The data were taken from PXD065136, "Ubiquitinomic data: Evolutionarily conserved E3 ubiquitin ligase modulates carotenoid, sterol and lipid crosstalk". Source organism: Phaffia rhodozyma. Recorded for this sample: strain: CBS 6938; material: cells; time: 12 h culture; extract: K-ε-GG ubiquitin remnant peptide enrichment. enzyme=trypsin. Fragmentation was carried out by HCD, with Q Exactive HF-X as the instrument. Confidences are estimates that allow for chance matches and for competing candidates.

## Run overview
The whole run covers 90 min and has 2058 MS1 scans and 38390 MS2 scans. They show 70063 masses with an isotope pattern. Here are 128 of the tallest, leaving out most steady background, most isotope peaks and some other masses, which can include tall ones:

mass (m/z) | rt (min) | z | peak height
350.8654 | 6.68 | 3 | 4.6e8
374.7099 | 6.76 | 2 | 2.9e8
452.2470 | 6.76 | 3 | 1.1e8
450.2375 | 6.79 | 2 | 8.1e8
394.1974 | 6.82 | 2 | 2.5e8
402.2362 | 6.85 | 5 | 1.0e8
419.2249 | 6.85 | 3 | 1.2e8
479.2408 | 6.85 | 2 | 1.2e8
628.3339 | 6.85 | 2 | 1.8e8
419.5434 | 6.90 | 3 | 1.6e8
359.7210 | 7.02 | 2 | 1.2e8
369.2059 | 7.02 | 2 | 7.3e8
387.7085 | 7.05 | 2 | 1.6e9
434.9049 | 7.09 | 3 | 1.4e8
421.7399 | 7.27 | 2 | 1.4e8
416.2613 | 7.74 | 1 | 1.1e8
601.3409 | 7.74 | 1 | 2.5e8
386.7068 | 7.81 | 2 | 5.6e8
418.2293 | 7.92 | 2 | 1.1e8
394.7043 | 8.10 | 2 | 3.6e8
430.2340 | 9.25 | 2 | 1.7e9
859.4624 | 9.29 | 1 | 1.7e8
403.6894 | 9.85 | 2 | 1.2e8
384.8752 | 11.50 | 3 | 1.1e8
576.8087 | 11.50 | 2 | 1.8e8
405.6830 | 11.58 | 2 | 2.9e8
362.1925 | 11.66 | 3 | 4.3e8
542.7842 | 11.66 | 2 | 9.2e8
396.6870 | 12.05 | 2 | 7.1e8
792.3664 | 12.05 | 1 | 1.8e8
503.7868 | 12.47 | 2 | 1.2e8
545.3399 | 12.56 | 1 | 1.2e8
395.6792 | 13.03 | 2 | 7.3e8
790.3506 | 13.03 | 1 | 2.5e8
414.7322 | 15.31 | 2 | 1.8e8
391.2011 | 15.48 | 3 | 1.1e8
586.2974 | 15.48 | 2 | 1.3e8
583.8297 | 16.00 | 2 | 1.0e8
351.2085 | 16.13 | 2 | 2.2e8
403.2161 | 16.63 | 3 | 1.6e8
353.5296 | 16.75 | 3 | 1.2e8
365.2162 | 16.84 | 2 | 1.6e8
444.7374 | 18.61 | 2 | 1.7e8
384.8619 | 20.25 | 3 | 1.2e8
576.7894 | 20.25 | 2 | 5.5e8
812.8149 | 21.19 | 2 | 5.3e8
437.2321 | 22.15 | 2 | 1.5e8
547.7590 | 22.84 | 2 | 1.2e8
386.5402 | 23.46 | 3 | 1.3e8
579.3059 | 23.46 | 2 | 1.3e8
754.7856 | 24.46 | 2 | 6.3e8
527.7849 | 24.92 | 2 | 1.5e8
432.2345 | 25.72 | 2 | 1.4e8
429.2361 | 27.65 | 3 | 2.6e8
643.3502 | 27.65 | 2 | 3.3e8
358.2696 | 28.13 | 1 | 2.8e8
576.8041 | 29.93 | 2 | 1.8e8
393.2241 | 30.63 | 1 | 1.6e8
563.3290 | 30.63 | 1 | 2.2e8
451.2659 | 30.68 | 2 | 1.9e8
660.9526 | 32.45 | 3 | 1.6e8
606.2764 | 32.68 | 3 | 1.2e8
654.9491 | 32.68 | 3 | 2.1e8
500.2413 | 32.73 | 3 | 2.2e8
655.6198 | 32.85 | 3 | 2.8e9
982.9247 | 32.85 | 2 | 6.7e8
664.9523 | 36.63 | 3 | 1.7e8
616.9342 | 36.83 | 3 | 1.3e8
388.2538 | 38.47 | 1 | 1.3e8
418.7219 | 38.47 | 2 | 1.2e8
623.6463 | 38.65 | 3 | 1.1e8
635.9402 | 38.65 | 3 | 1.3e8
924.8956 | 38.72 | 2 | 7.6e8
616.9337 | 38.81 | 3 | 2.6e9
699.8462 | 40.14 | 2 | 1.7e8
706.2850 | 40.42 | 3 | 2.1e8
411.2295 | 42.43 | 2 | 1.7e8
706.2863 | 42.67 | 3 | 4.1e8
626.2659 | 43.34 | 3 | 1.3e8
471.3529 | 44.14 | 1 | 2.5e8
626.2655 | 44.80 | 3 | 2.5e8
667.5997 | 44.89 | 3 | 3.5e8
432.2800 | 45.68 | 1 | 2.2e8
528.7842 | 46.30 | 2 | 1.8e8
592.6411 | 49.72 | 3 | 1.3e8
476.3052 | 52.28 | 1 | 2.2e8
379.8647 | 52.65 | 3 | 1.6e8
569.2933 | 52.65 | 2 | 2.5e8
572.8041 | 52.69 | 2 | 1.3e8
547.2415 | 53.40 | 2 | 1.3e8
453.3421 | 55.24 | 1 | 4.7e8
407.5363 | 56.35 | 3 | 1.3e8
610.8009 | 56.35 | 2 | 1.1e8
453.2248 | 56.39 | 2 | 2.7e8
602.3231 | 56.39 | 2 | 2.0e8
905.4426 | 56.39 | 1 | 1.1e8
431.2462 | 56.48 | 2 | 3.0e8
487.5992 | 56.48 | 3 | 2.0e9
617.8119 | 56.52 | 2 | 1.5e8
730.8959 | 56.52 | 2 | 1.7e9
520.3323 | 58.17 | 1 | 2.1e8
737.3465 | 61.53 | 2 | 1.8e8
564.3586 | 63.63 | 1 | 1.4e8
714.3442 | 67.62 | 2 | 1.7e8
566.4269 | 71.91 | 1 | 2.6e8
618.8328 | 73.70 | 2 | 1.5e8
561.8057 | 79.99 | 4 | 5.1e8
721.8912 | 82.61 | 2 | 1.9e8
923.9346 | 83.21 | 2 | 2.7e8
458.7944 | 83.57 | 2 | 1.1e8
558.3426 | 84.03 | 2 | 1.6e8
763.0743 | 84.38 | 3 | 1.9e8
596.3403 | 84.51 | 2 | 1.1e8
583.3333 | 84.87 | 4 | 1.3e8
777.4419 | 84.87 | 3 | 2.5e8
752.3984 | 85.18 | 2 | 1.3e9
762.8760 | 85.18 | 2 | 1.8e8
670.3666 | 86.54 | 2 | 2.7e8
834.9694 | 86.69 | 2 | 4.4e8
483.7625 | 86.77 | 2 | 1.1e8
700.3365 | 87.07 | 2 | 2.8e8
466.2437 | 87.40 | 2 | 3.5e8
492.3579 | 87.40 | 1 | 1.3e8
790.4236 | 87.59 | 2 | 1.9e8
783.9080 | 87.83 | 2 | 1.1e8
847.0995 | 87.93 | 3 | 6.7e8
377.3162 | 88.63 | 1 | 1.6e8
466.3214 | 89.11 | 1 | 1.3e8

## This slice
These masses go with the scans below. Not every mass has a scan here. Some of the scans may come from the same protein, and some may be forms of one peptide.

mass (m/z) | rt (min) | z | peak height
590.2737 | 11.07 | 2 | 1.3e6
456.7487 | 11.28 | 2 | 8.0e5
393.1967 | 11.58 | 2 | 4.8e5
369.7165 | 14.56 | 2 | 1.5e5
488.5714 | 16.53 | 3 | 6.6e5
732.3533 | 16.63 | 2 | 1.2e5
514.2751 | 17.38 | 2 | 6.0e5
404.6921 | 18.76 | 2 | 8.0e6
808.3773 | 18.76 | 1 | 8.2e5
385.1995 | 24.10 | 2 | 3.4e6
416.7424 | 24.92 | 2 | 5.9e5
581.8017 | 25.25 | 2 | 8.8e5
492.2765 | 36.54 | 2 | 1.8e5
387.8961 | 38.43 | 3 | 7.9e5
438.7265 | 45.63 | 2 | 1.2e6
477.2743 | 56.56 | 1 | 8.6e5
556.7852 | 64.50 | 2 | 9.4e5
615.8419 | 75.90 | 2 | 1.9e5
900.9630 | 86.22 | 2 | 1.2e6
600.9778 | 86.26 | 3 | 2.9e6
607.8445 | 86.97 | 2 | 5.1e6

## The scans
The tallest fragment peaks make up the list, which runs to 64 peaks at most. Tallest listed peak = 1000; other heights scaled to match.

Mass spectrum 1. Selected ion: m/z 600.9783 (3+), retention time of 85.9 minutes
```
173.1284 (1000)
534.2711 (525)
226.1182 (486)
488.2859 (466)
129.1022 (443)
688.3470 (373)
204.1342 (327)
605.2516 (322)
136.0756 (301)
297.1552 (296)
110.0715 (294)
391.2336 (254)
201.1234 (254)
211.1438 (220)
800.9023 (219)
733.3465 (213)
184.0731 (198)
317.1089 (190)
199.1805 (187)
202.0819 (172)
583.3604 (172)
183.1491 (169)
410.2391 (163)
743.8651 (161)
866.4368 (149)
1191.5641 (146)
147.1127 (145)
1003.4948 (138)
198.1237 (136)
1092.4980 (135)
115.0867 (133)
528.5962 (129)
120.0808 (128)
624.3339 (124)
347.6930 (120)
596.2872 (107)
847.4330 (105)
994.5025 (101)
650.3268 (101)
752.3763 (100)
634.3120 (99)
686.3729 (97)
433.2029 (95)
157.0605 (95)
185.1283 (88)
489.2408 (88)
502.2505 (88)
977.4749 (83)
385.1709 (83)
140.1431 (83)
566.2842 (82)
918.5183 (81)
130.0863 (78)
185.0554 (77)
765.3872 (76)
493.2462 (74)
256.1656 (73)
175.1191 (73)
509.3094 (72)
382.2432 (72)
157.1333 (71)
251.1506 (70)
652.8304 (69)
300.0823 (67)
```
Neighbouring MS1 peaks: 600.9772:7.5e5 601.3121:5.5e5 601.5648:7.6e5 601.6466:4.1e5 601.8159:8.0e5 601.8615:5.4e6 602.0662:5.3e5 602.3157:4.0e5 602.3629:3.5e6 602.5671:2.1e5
Fragment matches: [(147.1127, "y1"), (204.1342, "y2"), (433.2029, "y4"), (605.2516, "y6"), (733.3465, "y7"), (977.4749, "y9"), (489.2408, "y9++"), (1092.4980, "y10"), (1191.5641, "y11"), (596.2872, "y11++"), (652.8304, "y12++"), (688.3470, "y13++"), (752.3763, "y14++"), (800.9023, "y15++"), (534.2711, "y15+++"), (201.1234, "b2"), (129.1022, "y1-H2O"), (130.0863, "y1-NH3"), (743.8651, "y14-NH3++"), (173.1284, "a2"), (297.1552, "int. PQA"), (410.2391, "int. PQAI"), (509.3094, "int. PQAIV"), (624.3339, "int. PQAIVD")]
Putative IDs: {"TVPQAIVDMLKGDNDGK": "99%"}

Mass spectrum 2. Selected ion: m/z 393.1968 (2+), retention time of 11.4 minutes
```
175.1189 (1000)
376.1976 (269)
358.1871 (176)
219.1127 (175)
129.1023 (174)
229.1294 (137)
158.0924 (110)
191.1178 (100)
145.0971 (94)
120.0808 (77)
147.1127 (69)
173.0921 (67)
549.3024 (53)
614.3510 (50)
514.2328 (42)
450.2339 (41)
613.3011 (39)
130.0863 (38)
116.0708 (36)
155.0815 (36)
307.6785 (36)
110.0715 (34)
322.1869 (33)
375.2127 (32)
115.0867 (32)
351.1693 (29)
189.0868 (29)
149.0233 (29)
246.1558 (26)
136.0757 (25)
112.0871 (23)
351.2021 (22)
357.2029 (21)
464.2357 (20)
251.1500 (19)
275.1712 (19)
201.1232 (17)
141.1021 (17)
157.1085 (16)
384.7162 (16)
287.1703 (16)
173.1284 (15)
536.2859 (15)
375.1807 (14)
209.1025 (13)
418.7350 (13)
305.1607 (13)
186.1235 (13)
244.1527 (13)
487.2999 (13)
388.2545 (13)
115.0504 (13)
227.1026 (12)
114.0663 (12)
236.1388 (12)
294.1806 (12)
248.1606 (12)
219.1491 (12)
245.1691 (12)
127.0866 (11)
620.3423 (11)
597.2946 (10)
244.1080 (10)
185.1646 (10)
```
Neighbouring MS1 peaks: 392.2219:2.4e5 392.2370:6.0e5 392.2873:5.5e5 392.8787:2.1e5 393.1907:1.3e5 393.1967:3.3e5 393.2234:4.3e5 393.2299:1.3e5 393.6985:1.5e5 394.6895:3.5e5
Fragment matches: [(147.1127, "y1"), (351.1693, "y3"), (514.2328, "y4"), (613.3011, "y5"), (173.0921, "b2"), (129.1023, "y1-H2O"), (130.0863, "y1-NH3"), (287.1703, "y3-CH4SO"), (450.2339, "y4-CH4SO"), (549.3024, "y5-CH4SO"), (620.3423, "y6-CH4SO"), (155.0815, "b2-H2O"), (145.0971, "a2"), (136.0757, "immonium Y")]
Putative IDs: {"TAVYGM(ox)K": "90%"}

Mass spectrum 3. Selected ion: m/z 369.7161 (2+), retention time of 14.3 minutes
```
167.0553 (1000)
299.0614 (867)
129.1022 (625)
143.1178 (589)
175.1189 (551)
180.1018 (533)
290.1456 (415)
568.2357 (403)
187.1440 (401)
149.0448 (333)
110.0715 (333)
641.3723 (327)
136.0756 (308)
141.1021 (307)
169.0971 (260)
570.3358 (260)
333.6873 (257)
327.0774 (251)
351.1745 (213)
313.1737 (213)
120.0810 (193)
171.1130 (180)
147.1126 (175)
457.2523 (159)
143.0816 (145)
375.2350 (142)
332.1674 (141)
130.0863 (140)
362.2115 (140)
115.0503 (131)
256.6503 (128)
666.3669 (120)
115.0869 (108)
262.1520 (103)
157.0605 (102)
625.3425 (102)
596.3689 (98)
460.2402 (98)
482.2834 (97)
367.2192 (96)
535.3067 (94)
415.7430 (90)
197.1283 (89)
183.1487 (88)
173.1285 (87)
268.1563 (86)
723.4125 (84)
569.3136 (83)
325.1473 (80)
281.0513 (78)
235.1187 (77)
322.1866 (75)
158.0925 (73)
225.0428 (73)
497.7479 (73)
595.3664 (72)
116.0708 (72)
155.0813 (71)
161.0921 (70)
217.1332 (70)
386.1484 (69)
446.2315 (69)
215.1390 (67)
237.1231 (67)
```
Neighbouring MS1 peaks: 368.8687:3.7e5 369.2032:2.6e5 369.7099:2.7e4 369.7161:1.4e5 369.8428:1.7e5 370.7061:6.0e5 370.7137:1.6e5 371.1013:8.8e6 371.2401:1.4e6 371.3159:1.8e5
Fragment matches: [(175.1189, "y1"), (457.2523, "y4"), (570.3358, "y5"), (641.3723, "y6"), (169.0971, "b2"), (158.0925, "y1-NH3"), (141.1021, "a2")]
Putative IDs: {"PAIANPR": "98%"}

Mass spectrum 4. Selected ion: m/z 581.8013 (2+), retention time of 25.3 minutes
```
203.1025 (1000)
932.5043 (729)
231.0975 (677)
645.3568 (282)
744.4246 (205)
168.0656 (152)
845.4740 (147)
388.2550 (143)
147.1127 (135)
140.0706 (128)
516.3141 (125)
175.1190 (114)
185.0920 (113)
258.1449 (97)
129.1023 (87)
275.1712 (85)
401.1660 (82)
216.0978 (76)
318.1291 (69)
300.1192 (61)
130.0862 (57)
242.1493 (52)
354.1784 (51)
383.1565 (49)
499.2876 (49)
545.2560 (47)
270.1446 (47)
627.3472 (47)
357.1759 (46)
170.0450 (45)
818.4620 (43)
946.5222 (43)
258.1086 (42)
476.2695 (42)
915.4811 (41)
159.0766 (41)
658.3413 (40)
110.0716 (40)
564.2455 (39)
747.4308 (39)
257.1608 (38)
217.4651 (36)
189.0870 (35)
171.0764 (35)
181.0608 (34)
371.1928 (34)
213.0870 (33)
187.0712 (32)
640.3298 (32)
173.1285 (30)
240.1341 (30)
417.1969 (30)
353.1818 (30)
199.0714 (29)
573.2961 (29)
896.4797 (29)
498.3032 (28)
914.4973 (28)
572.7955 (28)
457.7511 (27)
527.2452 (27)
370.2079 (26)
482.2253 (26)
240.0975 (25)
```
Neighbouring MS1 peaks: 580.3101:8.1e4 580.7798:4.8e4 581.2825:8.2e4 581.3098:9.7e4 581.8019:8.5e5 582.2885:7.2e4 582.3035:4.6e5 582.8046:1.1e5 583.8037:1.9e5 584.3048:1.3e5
Fragment matches: [(147.1127, "y1"), (275.1712, "y2"), (388.2550, "y3"), (516.3141, "y4"), (645.3568, "y5"), (744.4246, "y6"), (845.4740, "y7"), (932.5043, "y8"), (231.0975, "b2"), (318.1291, "b3"), (129.1023, "y1-H2O"), (130.0862, "y1-NH3"), (257.1608, "y2-H2O"), (258.1449, "y2-NH3"), (498.3032, "y4-H2O"), (499.2876, "y4-NH3"), (627.3472, "y5-H2O"), (914.4973, "y8-H2O"), (915.4811, "y8-NH3"), (457.7511, "y8-H2O++"), (213.0870, "b2-H2O"), (300.1192, "b3-H2O"), (401.1660, "b4-H2O"), (203.1025, "a2"), (572.7955, "p-H2O++"), (171.0764, "int. ST-H2O"), (189.0870, "int. ST"), (240.0975, "int. EQ-H2O"), (242.1493, "int. QL"), (258.1086, "int. EQ"), (353.1818, "int. EQL-H2O"), (357.1759, "int. VEQ"), (370.2079, "int. QLQ"), (371.1928, "int. EQL"), (417.1969, "int. ESTV"), (573.2961, "p-H2O++ isotope")]
Putative IDs: {"TESTVEQLQK": "99%"}

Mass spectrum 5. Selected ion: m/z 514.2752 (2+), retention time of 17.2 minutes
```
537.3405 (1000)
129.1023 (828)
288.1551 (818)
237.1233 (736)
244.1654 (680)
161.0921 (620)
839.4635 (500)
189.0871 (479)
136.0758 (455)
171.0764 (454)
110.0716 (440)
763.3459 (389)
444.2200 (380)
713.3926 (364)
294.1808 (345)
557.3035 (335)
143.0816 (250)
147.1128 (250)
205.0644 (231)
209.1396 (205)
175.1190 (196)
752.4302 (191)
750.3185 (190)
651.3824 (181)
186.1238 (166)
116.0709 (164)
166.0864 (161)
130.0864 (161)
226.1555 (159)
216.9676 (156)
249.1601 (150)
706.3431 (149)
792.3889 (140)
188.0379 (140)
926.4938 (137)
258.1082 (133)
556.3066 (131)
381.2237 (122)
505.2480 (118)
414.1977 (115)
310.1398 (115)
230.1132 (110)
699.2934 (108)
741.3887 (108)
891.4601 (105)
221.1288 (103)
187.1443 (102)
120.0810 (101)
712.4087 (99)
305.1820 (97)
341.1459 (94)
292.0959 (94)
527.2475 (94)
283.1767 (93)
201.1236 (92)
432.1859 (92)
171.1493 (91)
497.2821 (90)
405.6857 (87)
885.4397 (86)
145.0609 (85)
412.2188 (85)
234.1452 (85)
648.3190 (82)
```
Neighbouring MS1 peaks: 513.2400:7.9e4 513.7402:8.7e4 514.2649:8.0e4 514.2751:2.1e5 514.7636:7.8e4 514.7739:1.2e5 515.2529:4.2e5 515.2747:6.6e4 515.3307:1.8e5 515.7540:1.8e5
Fragment matches: [(147.1128, "y1"), (244.1654, "y2"), (537.3405, "y5"), (651.3824, "y6"), (752.4302, "y7"), (839.4635, "y8"), (926.4938, "y9"), (189.0871, "b2"), (129.1023, "y1-H2O"), (130.0864, "y1-NH3"), (226.1555, "y2-H2O"), (171.0764, "b2-H2O"), (258.1082, "b3-H2O"), (161.0921, "a2"), (294.1808, "int. PPV")]
Putative IDs: {"TSSTNPPVPK": "99%"}

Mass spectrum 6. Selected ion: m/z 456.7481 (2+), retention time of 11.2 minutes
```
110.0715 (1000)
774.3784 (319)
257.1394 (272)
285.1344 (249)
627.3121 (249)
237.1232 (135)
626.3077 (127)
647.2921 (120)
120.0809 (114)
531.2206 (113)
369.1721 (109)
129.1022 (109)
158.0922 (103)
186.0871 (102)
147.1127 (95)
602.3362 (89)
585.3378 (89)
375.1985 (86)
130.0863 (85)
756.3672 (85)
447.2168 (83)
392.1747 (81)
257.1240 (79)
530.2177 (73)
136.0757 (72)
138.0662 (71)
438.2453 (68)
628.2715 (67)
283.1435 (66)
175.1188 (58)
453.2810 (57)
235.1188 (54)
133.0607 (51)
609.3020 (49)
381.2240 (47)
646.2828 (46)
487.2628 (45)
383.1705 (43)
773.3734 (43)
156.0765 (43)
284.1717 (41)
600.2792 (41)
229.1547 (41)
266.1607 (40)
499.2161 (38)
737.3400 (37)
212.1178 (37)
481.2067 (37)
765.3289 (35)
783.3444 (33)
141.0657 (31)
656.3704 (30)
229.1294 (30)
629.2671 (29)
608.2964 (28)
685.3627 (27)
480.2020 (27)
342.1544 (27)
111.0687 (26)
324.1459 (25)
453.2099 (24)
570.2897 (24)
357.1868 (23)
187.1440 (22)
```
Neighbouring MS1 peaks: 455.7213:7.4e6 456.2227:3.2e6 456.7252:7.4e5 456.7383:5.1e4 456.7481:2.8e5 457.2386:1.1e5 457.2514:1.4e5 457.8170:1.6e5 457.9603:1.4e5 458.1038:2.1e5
Fragment matches: [(133.0607, "y1"), (375.1985, "y2"), (585.3378, "y4"), (656.3704, "y5"), (186.0871, "b2"), (257.1240, "b3"), (357.1868, "y2-H2O"), (158.0922, "a2"), (229.1294, "a3")]
Putative IDs: {"NAAAPIK(gg)N": "70%", "other": "30%"}

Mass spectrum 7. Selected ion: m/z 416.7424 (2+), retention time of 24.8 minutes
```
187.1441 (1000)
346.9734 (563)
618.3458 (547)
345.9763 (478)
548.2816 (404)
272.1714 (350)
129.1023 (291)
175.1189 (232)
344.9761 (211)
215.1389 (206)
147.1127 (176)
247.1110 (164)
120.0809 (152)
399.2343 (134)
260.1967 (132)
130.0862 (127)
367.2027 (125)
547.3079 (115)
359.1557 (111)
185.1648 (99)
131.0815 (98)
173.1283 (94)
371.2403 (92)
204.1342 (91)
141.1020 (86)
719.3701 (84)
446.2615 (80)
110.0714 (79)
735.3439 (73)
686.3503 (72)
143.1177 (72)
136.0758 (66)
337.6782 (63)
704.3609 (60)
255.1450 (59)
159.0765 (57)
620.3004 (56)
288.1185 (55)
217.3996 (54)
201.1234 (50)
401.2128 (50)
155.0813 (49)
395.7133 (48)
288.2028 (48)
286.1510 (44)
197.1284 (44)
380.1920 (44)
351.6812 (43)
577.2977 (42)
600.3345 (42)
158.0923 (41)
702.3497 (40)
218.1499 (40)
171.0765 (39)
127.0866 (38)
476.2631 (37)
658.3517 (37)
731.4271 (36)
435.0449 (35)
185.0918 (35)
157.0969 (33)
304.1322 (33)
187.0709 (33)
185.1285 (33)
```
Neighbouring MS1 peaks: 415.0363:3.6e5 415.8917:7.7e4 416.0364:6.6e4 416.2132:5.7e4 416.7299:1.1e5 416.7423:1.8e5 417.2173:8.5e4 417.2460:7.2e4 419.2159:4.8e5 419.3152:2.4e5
Fragment matches: [(147.1127, "y1"), (260.1967, "y2"), (446.2615, "y4"), (547.3079, "y5"), (618.3458, "y6"), (731.4271, "y7"), (215.1389, "b2"), (129.1023, "y1-H2O"), (130.0862, "y1-NH3"), (600.3345, "y6-H2O"), (197.1284, "b2-H2O"), (187.1441, "a2"), (288.1185, "int. TGE"), (359.1557, "int. ATGE")]
Putative IDs: {"TLATGEIK": "99%"}

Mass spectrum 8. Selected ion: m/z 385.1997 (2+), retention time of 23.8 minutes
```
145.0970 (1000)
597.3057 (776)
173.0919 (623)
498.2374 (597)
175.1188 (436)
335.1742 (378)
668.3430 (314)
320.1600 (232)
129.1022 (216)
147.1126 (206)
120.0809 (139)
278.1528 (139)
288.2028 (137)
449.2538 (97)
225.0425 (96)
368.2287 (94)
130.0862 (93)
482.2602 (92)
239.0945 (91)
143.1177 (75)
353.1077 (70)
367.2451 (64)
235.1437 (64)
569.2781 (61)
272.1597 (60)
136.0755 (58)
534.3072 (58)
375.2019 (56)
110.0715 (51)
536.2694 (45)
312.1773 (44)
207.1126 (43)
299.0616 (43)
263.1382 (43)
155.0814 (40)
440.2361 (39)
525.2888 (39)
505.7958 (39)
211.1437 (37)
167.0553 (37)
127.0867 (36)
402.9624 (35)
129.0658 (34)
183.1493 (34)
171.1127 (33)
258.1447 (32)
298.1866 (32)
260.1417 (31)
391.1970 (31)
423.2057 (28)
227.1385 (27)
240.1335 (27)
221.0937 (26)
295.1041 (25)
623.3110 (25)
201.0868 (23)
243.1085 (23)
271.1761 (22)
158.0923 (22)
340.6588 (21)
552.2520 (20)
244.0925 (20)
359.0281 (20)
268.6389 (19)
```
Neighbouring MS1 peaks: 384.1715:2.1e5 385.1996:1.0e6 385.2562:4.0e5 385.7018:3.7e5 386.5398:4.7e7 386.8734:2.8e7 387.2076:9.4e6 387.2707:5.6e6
Against scan 2, this peptide measures about 15.99 Da lighter. The peaks in common include scan 2's b2 and y1. Moved by the same mass: that scan's y3 to 335.1742, y4 to 498.2374, y5 to 597.3057.
Fragment matches: [(147.1126, "y1"), (278.1528, "y2"), (335.1742, "y3"), (498.2374, "y4"), (597.3057, "y5"), (668.3430, "y6"), (173.0919, "b2"), (272.1597, "b3"), (129.1022, "y1-H2O"), (130.0862, "y1-NH3"), (260.1417, "y2-H2O"), (155.0814, "b2-H2O"), (145.0970, "a2"), (143.1177, "int. AV-CO"), (171.1127, "int. AV"), (221.0937, "int. YG"), (235.1437, "int. VY-CO"), (263.1382, "int. VY"), (320.1600, "int. VYG"), (391.1970, "int. AVYG"), (136.0755, "immonium Y")]
Putative IDs: {"TAVYGMK": "99%"}

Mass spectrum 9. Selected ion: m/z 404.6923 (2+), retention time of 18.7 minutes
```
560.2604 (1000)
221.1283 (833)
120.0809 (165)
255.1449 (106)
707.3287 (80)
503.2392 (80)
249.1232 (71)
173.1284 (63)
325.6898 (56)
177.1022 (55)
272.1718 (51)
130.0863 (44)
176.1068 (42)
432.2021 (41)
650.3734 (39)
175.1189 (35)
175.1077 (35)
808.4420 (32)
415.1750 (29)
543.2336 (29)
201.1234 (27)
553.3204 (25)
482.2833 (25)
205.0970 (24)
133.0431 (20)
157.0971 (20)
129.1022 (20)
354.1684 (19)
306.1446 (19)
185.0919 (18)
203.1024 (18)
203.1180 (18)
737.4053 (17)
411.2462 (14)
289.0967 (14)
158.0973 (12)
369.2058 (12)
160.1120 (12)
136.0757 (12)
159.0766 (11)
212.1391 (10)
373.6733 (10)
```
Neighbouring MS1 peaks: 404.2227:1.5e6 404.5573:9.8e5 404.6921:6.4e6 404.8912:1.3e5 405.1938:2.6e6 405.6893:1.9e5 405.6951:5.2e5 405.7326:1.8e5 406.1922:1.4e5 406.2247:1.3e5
Fragment matches: [(175.1189, "y1"), (272.1718, "y2"), (432.2021, "y3"), (503.2392, "y4"), (560.2604, "y5"), (707.3287, "y6"), (354.1684, "y6++"), (249.1232, "b2"), (306.1446, "b3"), (255.1449, "y2-NH3"), (415.1750, "y3-NH3"), (543.2336, "y5-NH3"), (221.1283, "a2"), (177.1022, "int. FG-CO"), (205.0970, "int. FG"), (289.0967, "int. GAC(cam)"), (120.0809, "immonium F"), (133.0431, "immonium C(cam)")]
Putative IDs: {"TFGAC(cam)PR": "99%"}

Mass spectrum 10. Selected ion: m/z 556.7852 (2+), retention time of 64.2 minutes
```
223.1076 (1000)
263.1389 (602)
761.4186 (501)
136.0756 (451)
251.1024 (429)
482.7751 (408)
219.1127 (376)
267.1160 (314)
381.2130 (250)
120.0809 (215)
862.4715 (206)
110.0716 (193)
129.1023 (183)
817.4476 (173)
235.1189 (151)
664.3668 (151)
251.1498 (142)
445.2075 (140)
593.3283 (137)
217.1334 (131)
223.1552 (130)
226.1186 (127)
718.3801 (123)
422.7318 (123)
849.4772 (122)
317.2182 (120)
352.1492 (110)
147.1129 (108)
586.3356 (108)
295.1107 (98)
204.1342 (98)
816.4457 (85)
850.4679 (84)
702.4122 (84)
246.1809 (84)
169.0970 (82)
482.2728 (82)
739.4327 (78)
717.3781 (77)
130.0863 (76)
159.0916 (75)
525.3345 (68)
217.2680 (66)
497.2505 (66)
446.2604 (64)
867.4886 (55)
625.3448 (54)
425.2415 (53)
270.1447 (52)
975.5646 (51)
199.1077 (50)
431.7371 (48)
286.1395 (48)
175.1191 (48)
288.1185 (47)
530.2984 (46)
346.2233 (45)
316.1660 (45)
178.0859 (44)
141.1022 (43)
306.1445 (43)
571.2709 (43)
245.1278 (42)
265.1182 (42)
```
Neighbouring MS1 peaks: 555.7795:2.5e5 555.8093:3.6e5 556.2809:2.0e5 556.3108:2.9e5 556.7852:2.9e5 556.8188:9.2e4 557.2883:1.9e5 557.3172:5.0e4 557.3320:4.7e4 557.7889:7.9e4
Fragment matches: [(147.1129, "y1"), (204.1342, "y2"), (317.2182, "y3"), (446.2604, "y4"), (593.3283, "y5"), (664.3668, "y6"), (761.4186, "y7"), (381.2130, "y7++"), (862.4715, "y8"), (431.7371, "y8++"), (251.1024, "b2"), (352.1492, "b3"), (129.1023, "y1-H2O"), (130.0863, "y1-NH3"), (422.7318, "y8-H2O++"), (223.1076, "a2"), (141.1022, "int. PA-CO"), (169.0970, "int. PA"), (199.1077, "int. TP"), (219.1127, "int. AF"), (265.1182, "int. YT"), (270.1447, "int. TPA"), (316.1660, "int. PAF"), (445.2075, "int. PAFE"), (120.0809, "immonium F"), (136.0756, "immonium Y")]
Putative IDs: {"SYTPAFELGK": "99%"}

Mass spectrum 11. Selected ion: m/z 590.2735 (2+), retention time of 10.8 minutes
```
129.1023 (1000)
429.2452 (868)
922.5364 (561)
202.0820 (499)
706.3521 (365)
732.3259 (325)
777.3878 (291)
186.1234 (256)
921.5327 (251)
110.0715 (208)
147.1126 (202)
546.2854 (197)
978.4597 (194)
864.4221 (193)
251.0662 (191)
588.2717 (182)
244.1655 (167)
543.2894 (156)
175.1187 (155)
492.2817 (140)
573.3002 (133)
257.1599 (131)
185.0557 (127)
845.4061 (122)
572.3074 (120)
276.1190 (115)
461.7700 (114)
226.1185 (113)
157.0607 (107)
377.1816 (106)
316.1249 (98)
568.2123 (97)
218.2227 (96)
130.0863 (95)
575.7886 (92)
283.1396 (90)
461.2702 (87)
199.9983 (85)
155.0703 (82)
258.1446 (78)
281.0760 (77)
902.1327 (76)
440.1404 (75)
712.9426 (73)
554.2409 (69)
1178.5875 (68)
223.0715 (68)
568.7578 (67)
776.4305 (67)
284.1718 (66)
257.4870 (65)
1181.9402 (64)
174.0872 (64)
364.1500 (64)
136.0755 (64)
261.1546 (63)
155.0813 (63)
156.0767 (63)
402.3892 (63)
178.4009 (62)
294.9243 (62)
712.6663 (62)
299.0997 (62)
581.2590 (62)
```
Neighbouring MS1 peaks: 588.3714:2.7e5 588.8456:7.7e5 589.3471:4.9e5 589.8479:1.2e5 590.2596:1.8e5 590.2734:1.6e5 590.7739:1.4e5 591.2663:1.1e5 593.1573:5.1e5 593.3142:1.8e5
Fragment matches: [(147.1126, "y1"), (429.2452, "y4"), (543.2894, "y5"), (706.3521, "y6"), (777.3878, "y7"), (864.4221, "y8"), (978.4597, "y9"), (202.0820, "b2"), (316.1249, "b3"), (129.1023, "y1-H2O"), (130.0863, "y1-NH3"), (257.1599, "y2-H2O"), (258.1446, "y2-NH3"), (185.0557, "b2-NH3"), (299.0997, "b3-NH3"), (174.0872, "a2"), (283.1396, "int. PGQ"), (136.0755, "immonium Y")]
Putative IDs: {"SNNSAYNPGQK": "99%"}

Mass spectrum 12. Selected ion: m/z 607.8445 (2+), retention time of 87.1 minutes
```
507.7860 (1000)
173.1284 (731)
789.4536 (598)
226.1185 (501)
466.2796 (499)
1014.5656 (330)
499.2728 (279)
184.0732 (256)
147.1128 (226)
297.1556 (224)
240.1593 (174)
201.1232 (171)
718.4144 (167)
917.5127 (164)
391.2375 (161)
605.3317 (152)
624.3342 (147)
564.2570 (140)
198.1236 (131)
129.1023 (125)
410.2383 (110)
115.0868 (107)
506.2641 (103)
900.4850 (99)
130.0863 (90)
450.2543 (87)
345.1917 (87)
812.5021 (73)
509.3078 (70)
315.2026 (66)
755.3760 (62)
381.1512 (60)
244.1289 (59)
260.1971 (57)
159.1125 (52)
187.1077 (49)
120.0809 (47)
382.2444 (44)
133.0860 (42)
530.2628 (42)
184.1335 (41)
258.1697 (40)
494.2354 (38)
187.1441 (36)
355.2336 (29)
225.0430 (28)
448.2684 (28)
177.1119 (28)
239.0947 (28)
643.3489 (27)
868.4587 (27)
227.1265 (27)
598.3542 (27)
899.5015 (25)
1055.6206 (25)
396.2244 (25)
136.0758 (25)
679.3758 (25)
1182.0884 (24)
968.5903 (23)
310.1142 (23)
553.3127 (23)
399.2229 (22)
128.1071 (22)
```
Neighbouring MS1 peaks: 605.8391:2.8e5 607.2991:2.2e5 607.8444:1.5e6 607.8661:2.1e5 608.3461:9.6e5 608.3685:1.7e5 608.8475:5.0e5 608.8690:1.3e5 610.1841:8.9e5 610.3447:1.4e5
Relative to scan 1, this peptide measures about 586.24 Da lighter. Recurring here: that scan's b2 and y1. Shifted by that mass, divided by the ion's charge: scan 1's y9 to 391.2375 (y3 here), y10 to 506.2641 (y4 here), y11 to 605.3317 (y5 here), y15++ to 507.7860 (y9++ here).
Fragment matches: [(147.1128, "y1"), (260.1971, "y2"), (391.2375, "y3"), (506.2641, "y4"), (605.3317, "y5"), (718.4144, "y6"), (789.4536, "y7"), (917.5127, "y8"), (1014.5656, "y9"), (507.7860, "y9++"), (201.1232, "b2"), (129.1023, "y1-H2O"), (130.0863, "y1-NH3"), (899.5015, "y8-H2O"), (900.4850, "y8-NH3"), (450.2543, "y8-H2O++"), (499.2728, "y9-NH3++"), (173.1284, "a2"), (198.1236, "int. PQ-CO"), (226.1185, "int. PQ"), (297.1556, "int. PQA"), (396.2244, "int. VPQA"), (399.2229, "int. AIVD"), (410.2383, "int. PQAI"), (509.3078, "int. PQAIV"), (624.3342, "int. PQAIVD")]
Putative IDs: {"TVPQAIVDMLK": "99%"}

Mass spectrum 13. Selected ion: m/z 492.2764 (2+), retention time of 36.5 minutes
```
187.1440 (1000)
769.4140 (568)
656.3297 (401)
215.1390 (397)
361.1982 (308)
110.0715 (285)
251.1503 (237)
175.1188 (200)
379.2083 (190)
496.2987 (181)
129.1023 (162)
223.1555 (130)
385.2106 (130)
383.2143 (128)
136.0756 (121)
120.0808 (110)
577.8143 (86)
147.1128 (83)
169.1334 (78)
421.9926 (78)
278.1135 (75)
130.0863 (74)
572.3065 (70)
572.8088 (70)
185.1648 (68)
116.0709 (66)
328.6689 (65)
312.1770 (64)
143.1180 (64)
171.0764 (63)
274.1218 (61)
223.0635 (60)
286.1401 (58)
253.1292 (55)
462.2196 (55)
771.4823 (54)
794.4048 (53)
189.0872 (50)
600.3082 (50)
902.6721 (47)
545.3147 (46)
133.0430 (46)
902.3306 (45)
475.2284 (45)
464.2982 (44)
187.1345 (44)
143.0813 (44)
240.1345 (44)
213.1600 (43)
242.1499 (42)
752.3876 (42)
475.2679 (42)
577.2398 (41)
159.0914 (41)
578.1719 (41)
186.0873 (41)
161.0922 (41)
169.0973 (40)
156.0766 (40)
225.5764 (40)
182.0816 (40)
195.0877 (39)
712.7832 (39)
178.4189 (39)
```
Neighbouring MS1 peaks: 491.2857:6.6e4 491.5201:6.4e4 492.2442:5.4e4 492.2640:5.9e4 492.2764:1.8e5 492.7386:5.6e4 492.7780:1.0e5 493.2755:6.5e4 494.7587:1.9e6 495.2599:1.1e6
Fragment matches: [(175.1188, "y1"), (312.1770, "y2"), (383.2143, "y3"), (496.2987, "y4"), (656.3297, "y5"), (328.6689, "y5++"), (769.4140, "y6"), (385.2106, "y6++"), (215.1390, "b2"), (752.3876, "y6-NH3"), (187.1440, "a2"), (274.1218, "int. LC(cam)"), (110.0715, "immonium H"), (133.0430, "immonium C(cam)")]
Putative IDs: {"TILC(cam)IAHR": "99%"}

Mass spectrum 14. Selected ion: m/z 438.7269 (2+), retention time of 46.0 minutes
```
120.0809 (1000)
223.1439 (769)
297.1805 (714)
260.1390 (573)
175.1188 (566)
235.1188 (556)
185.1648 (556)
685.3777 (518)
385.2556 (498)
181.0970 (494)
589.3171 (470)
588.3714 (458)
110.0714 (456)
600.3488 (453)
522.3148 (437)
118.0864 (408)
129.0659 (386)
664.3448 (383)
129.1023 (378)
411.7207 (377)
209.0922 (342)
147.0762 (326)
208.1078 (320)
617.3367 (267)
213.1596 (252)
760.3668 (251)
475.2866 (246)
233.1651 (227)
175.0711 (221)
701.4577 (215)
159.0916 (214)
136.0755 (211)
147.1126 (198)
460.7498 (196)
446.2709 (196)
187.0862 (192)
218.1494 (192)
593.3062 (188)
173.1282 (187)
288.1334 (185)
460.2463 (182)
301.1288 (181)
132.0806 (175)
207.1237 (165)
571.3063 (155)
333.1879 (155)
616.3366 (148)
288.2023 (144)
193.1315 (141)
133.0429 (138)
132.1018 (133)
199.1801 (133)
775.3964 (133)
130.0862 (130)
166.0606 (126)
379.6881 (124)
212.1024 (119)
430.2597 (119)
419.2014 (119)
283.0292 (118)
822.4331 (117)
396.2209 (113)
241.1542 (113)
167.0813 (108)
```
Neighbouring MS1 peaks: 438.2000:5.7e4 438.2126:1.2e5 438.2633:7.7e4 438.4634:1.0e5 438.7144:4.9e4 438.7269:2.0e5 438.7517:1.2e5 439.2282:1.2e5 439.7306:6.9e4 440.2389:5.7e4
Fragment matches: [(147.1126, "y1"), (218.1494, "y2"), (589.3171, "y5"), (775.3964, "y6"), (288.1334, "b2"), (129.1023, "y1-H2O"), (130.0862, "y1-NH3"), (571.3063, "y5-H2O"), (379.6881, "y6-NH3++"), (260.1390, "a2"), (159.0916, "immonium W")]
Putative IDs: {"TWEELAK": "90%"}
Looks chimeric with: QPPNC(cam)SFPHYHPLR (4+), giving y1 175.1188, y2 288.2023, y3 385.2556, y4 522.3148, y5 685.3777, y6 822.4331

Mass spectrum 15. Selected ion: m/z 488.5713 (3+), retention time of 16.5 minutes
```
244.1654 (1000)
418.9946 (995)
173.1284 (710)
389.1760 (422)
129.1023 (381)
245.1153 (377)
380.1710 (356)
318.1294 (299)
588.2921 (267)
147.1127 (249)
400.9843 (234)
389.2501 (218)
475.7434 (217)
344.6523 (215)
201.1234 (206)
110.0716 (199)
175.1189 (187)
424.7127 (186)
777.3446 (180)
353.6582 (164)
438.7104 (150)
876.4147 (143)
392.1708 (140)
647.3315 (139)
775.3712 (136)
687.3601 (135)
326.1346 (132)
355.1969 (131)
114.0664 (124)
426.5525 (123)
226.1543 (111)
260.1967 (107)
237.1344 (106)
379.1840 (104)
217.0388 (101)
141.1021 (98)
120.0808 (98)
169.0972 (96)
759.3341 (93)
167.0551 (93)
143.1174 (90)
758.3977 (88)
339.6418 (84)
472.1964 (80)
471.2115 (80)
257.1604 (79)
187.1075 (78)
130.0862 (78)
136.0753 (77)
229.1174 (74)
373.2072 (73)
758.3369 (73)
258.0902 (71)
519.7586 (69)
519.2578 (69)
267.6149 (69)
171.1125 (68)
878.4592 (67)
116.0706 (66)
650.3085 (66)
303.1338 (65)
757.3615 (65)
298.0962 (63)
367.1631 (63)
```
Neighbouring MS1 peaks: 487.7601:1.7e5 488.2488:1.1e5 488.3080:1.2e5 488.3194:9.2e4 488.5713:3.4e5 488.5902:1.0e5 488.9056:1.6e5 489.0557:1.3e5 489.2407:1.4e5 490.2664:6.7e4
Fragment matches: [(175.1189, "y1"), (392.1708, "y3"), (245.1153, "y4++"), (588.2921, "y5"), (687.3601, "y6"), (758.3977, "y7"), (237.1344, "b2"), (267.6149, "b4++"), (303.1338, "b5++"), (353.6582, "b6++"), (777.3446, "b7"), (389.1760, "b7++"), (876.4147, "b8"), (438.7104, "b8++"), (471.2115, "y4-H2O"), (472.1964, "y4-NH3"), (344.6523, "b6-H2O++"), (759.3341, "b7-H2O"), (380.1710, "b7-H2O++"), (110.0716, "immonium H")]
Putative IDs: {"VHC(cam)HATAVVPC(cam)GR": "99%"}

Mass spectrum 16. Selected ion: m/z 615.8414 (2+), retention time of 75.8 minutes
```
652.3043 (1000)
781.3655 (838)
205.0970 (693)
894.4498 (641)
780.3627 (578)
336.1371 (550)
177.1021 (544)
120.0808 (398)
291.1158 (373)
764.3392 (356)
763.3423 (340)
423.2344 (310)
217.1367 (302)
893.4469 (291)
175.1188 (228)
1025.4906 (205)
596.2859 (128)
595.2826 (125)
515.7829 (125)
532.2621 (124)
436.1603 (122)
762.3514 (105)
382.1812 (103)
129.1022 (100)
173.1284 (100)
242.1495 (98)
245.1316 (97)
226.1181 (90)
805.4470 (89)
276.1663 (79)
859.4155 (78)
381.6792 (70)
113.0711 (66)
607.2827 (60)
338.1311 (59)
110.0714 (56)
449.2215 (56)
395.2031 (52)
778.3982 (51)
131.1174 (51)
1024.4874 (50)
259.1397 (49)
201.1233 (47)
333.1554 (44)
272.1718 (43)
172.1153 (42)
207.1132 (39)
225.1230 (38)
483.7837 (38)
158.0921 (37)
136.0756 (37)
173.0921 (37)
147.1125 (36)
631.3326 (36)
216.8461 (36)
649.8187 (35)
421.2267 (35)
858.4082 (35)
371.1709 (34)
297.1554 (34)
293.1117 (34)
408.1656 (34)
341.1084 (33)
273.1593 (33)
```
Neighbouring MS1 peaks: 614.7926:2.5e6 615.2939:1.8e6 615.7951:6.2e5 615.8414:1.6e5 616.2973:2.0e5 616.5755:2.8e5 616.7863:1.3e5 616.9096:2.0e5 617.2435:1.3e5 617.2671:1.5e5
Compared with scan 12, this peptide measures about 15.99 Da heavier. Recurring here: that scan's b2 and y1. Shifted by that mass, divided by the ion's charge: scan 12's y7 to 805.4470, y9++ to 515.7829.
Fragment matches: [(147.1125, "y1"), (805.4470, "y7"), (515.7829, "y9++"), (201.1233, "b2"), (129.1022, "y1-H2O"), (483.7837, "y9-CH4SO++"), (173.1284, "a2")]
Putative IDs: {"TVPQAIVDM(ox)LK": "90%"}
Looks chimeric with: GFMLQGGDFTR (2+), giving y1 175.1188, b2 205.0970, y2 276.1663, b3 336.1371, y3 423.2344, b4 449.2215, y5 595.2826, y6 652.3043, y7 780.3627, y8 893.4469, y9 1024.4874

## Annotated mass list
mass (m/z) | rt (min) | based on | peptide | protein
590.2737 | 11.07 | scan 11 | SNNSAYNPGQK | Predicted NAD-dependent oxidoreductase (A0A0F7SL07)
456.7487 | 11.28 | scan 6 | NAAAPIK(gg)N (uncertain) | Casein kinase II subunit beta (A0A0F7SF38), if the peptide is right
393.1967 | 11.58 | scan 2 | TAVYGM(ox)K | Predicted NAD-dependent oxidoreductase (A0A0F7SL07)
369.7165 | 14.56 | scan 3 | PAIANPR | Predicted NAD-dependent oxidoreductase (A0A0F7SL07)
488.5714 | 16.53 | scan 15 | VHC(cam)HATAVVPC(cam)GR | Casein kinase II subunit beta (A0A0F7SF38)
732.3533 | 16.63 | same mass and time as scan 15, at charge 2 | VHC(cam)HATAVVPC(cam)GR | Casein kinase II subunit beta (A0A0F7SF38)
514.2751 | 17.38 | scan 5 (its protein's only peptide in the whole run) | TSSTNPPVPK | DUF4604 domain-containing protein (A0A0F7SVJ3) (rests on one peptide)
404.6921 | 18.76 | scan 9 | TFGAC(cam)PR | Casein kinase II subunit beta (A0A0F7SF38)
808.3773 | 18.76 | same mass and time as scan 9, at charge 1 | TFGAC(cam)PR | Casein kinase II subunit beta (A0A0F7SF38)
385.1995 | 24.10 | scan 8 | TAVYGMK | Predicted NAD-dependent oxidoreductase (A0A0F7SL07)
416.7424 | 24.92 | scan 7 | TLATGEIK | Predicted NAD-dependent oxidoreductase (A0A0F7SL07)
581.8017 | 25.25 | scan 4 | TESTVEQLQK | Predicted NAD-dependent oxidoreductase (A0A0F7SL07)
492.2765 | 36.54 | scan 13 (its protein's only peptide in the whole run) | TILC(cam)IAHR | Abc transporter (A0A0F7SHN7) (rests on one peptide)
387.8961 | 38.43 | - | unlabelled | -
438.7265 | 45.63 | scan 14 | TWEELAK | Casein kinase II subunit beta (A0A0F7SF38)
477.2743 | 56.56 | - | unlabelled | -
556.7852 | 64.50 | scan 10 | SYTPAFELGK | Predicted NAD-dependent oxidoreductase (A0A0F7SL07)
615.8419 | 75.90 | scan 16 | TVPQAIVDM(ox)LK | Predicted NAD-dependent oxidoreductase (A0A0F7SL07)
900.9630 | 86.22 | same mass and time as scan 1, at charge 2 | TVPQAIVDMLKGDNDGK | Predicted NAD-dependent oxidoreductase (A0A0F7SL07)
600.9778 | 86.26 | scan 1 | TVPQAIVDMLKGDNDGK | Predicted NAD-dependent oxidoreductase (A0A0F7SL07)
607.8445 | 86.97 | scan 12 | TVPQAIVDMLK | Predicted NAD-dependent oxidoreductase (A0A0F7SL07)

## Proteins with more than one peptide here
- Scans 1, 2, 3, 4, 7, 8, 10, 11, 12 and 16: 8 peptides of Predicted NAD-dependent oxidoreductase (A0A0F7SL07, Phaffia rhodozyma). These scans cover residues 2-8, 69-78, 91-101, 147-153, 214-223, 305-312 and 323-339 of its 347 residues.
- Scans 9, 14 and 15: 3 peptides of Casein kinase II subunit beta (A0A0F7SF38, Phaffia rhodozyma). These scans cover residues 123-142 and 272-278 of its 457 residues. Scan 6 may belong here too.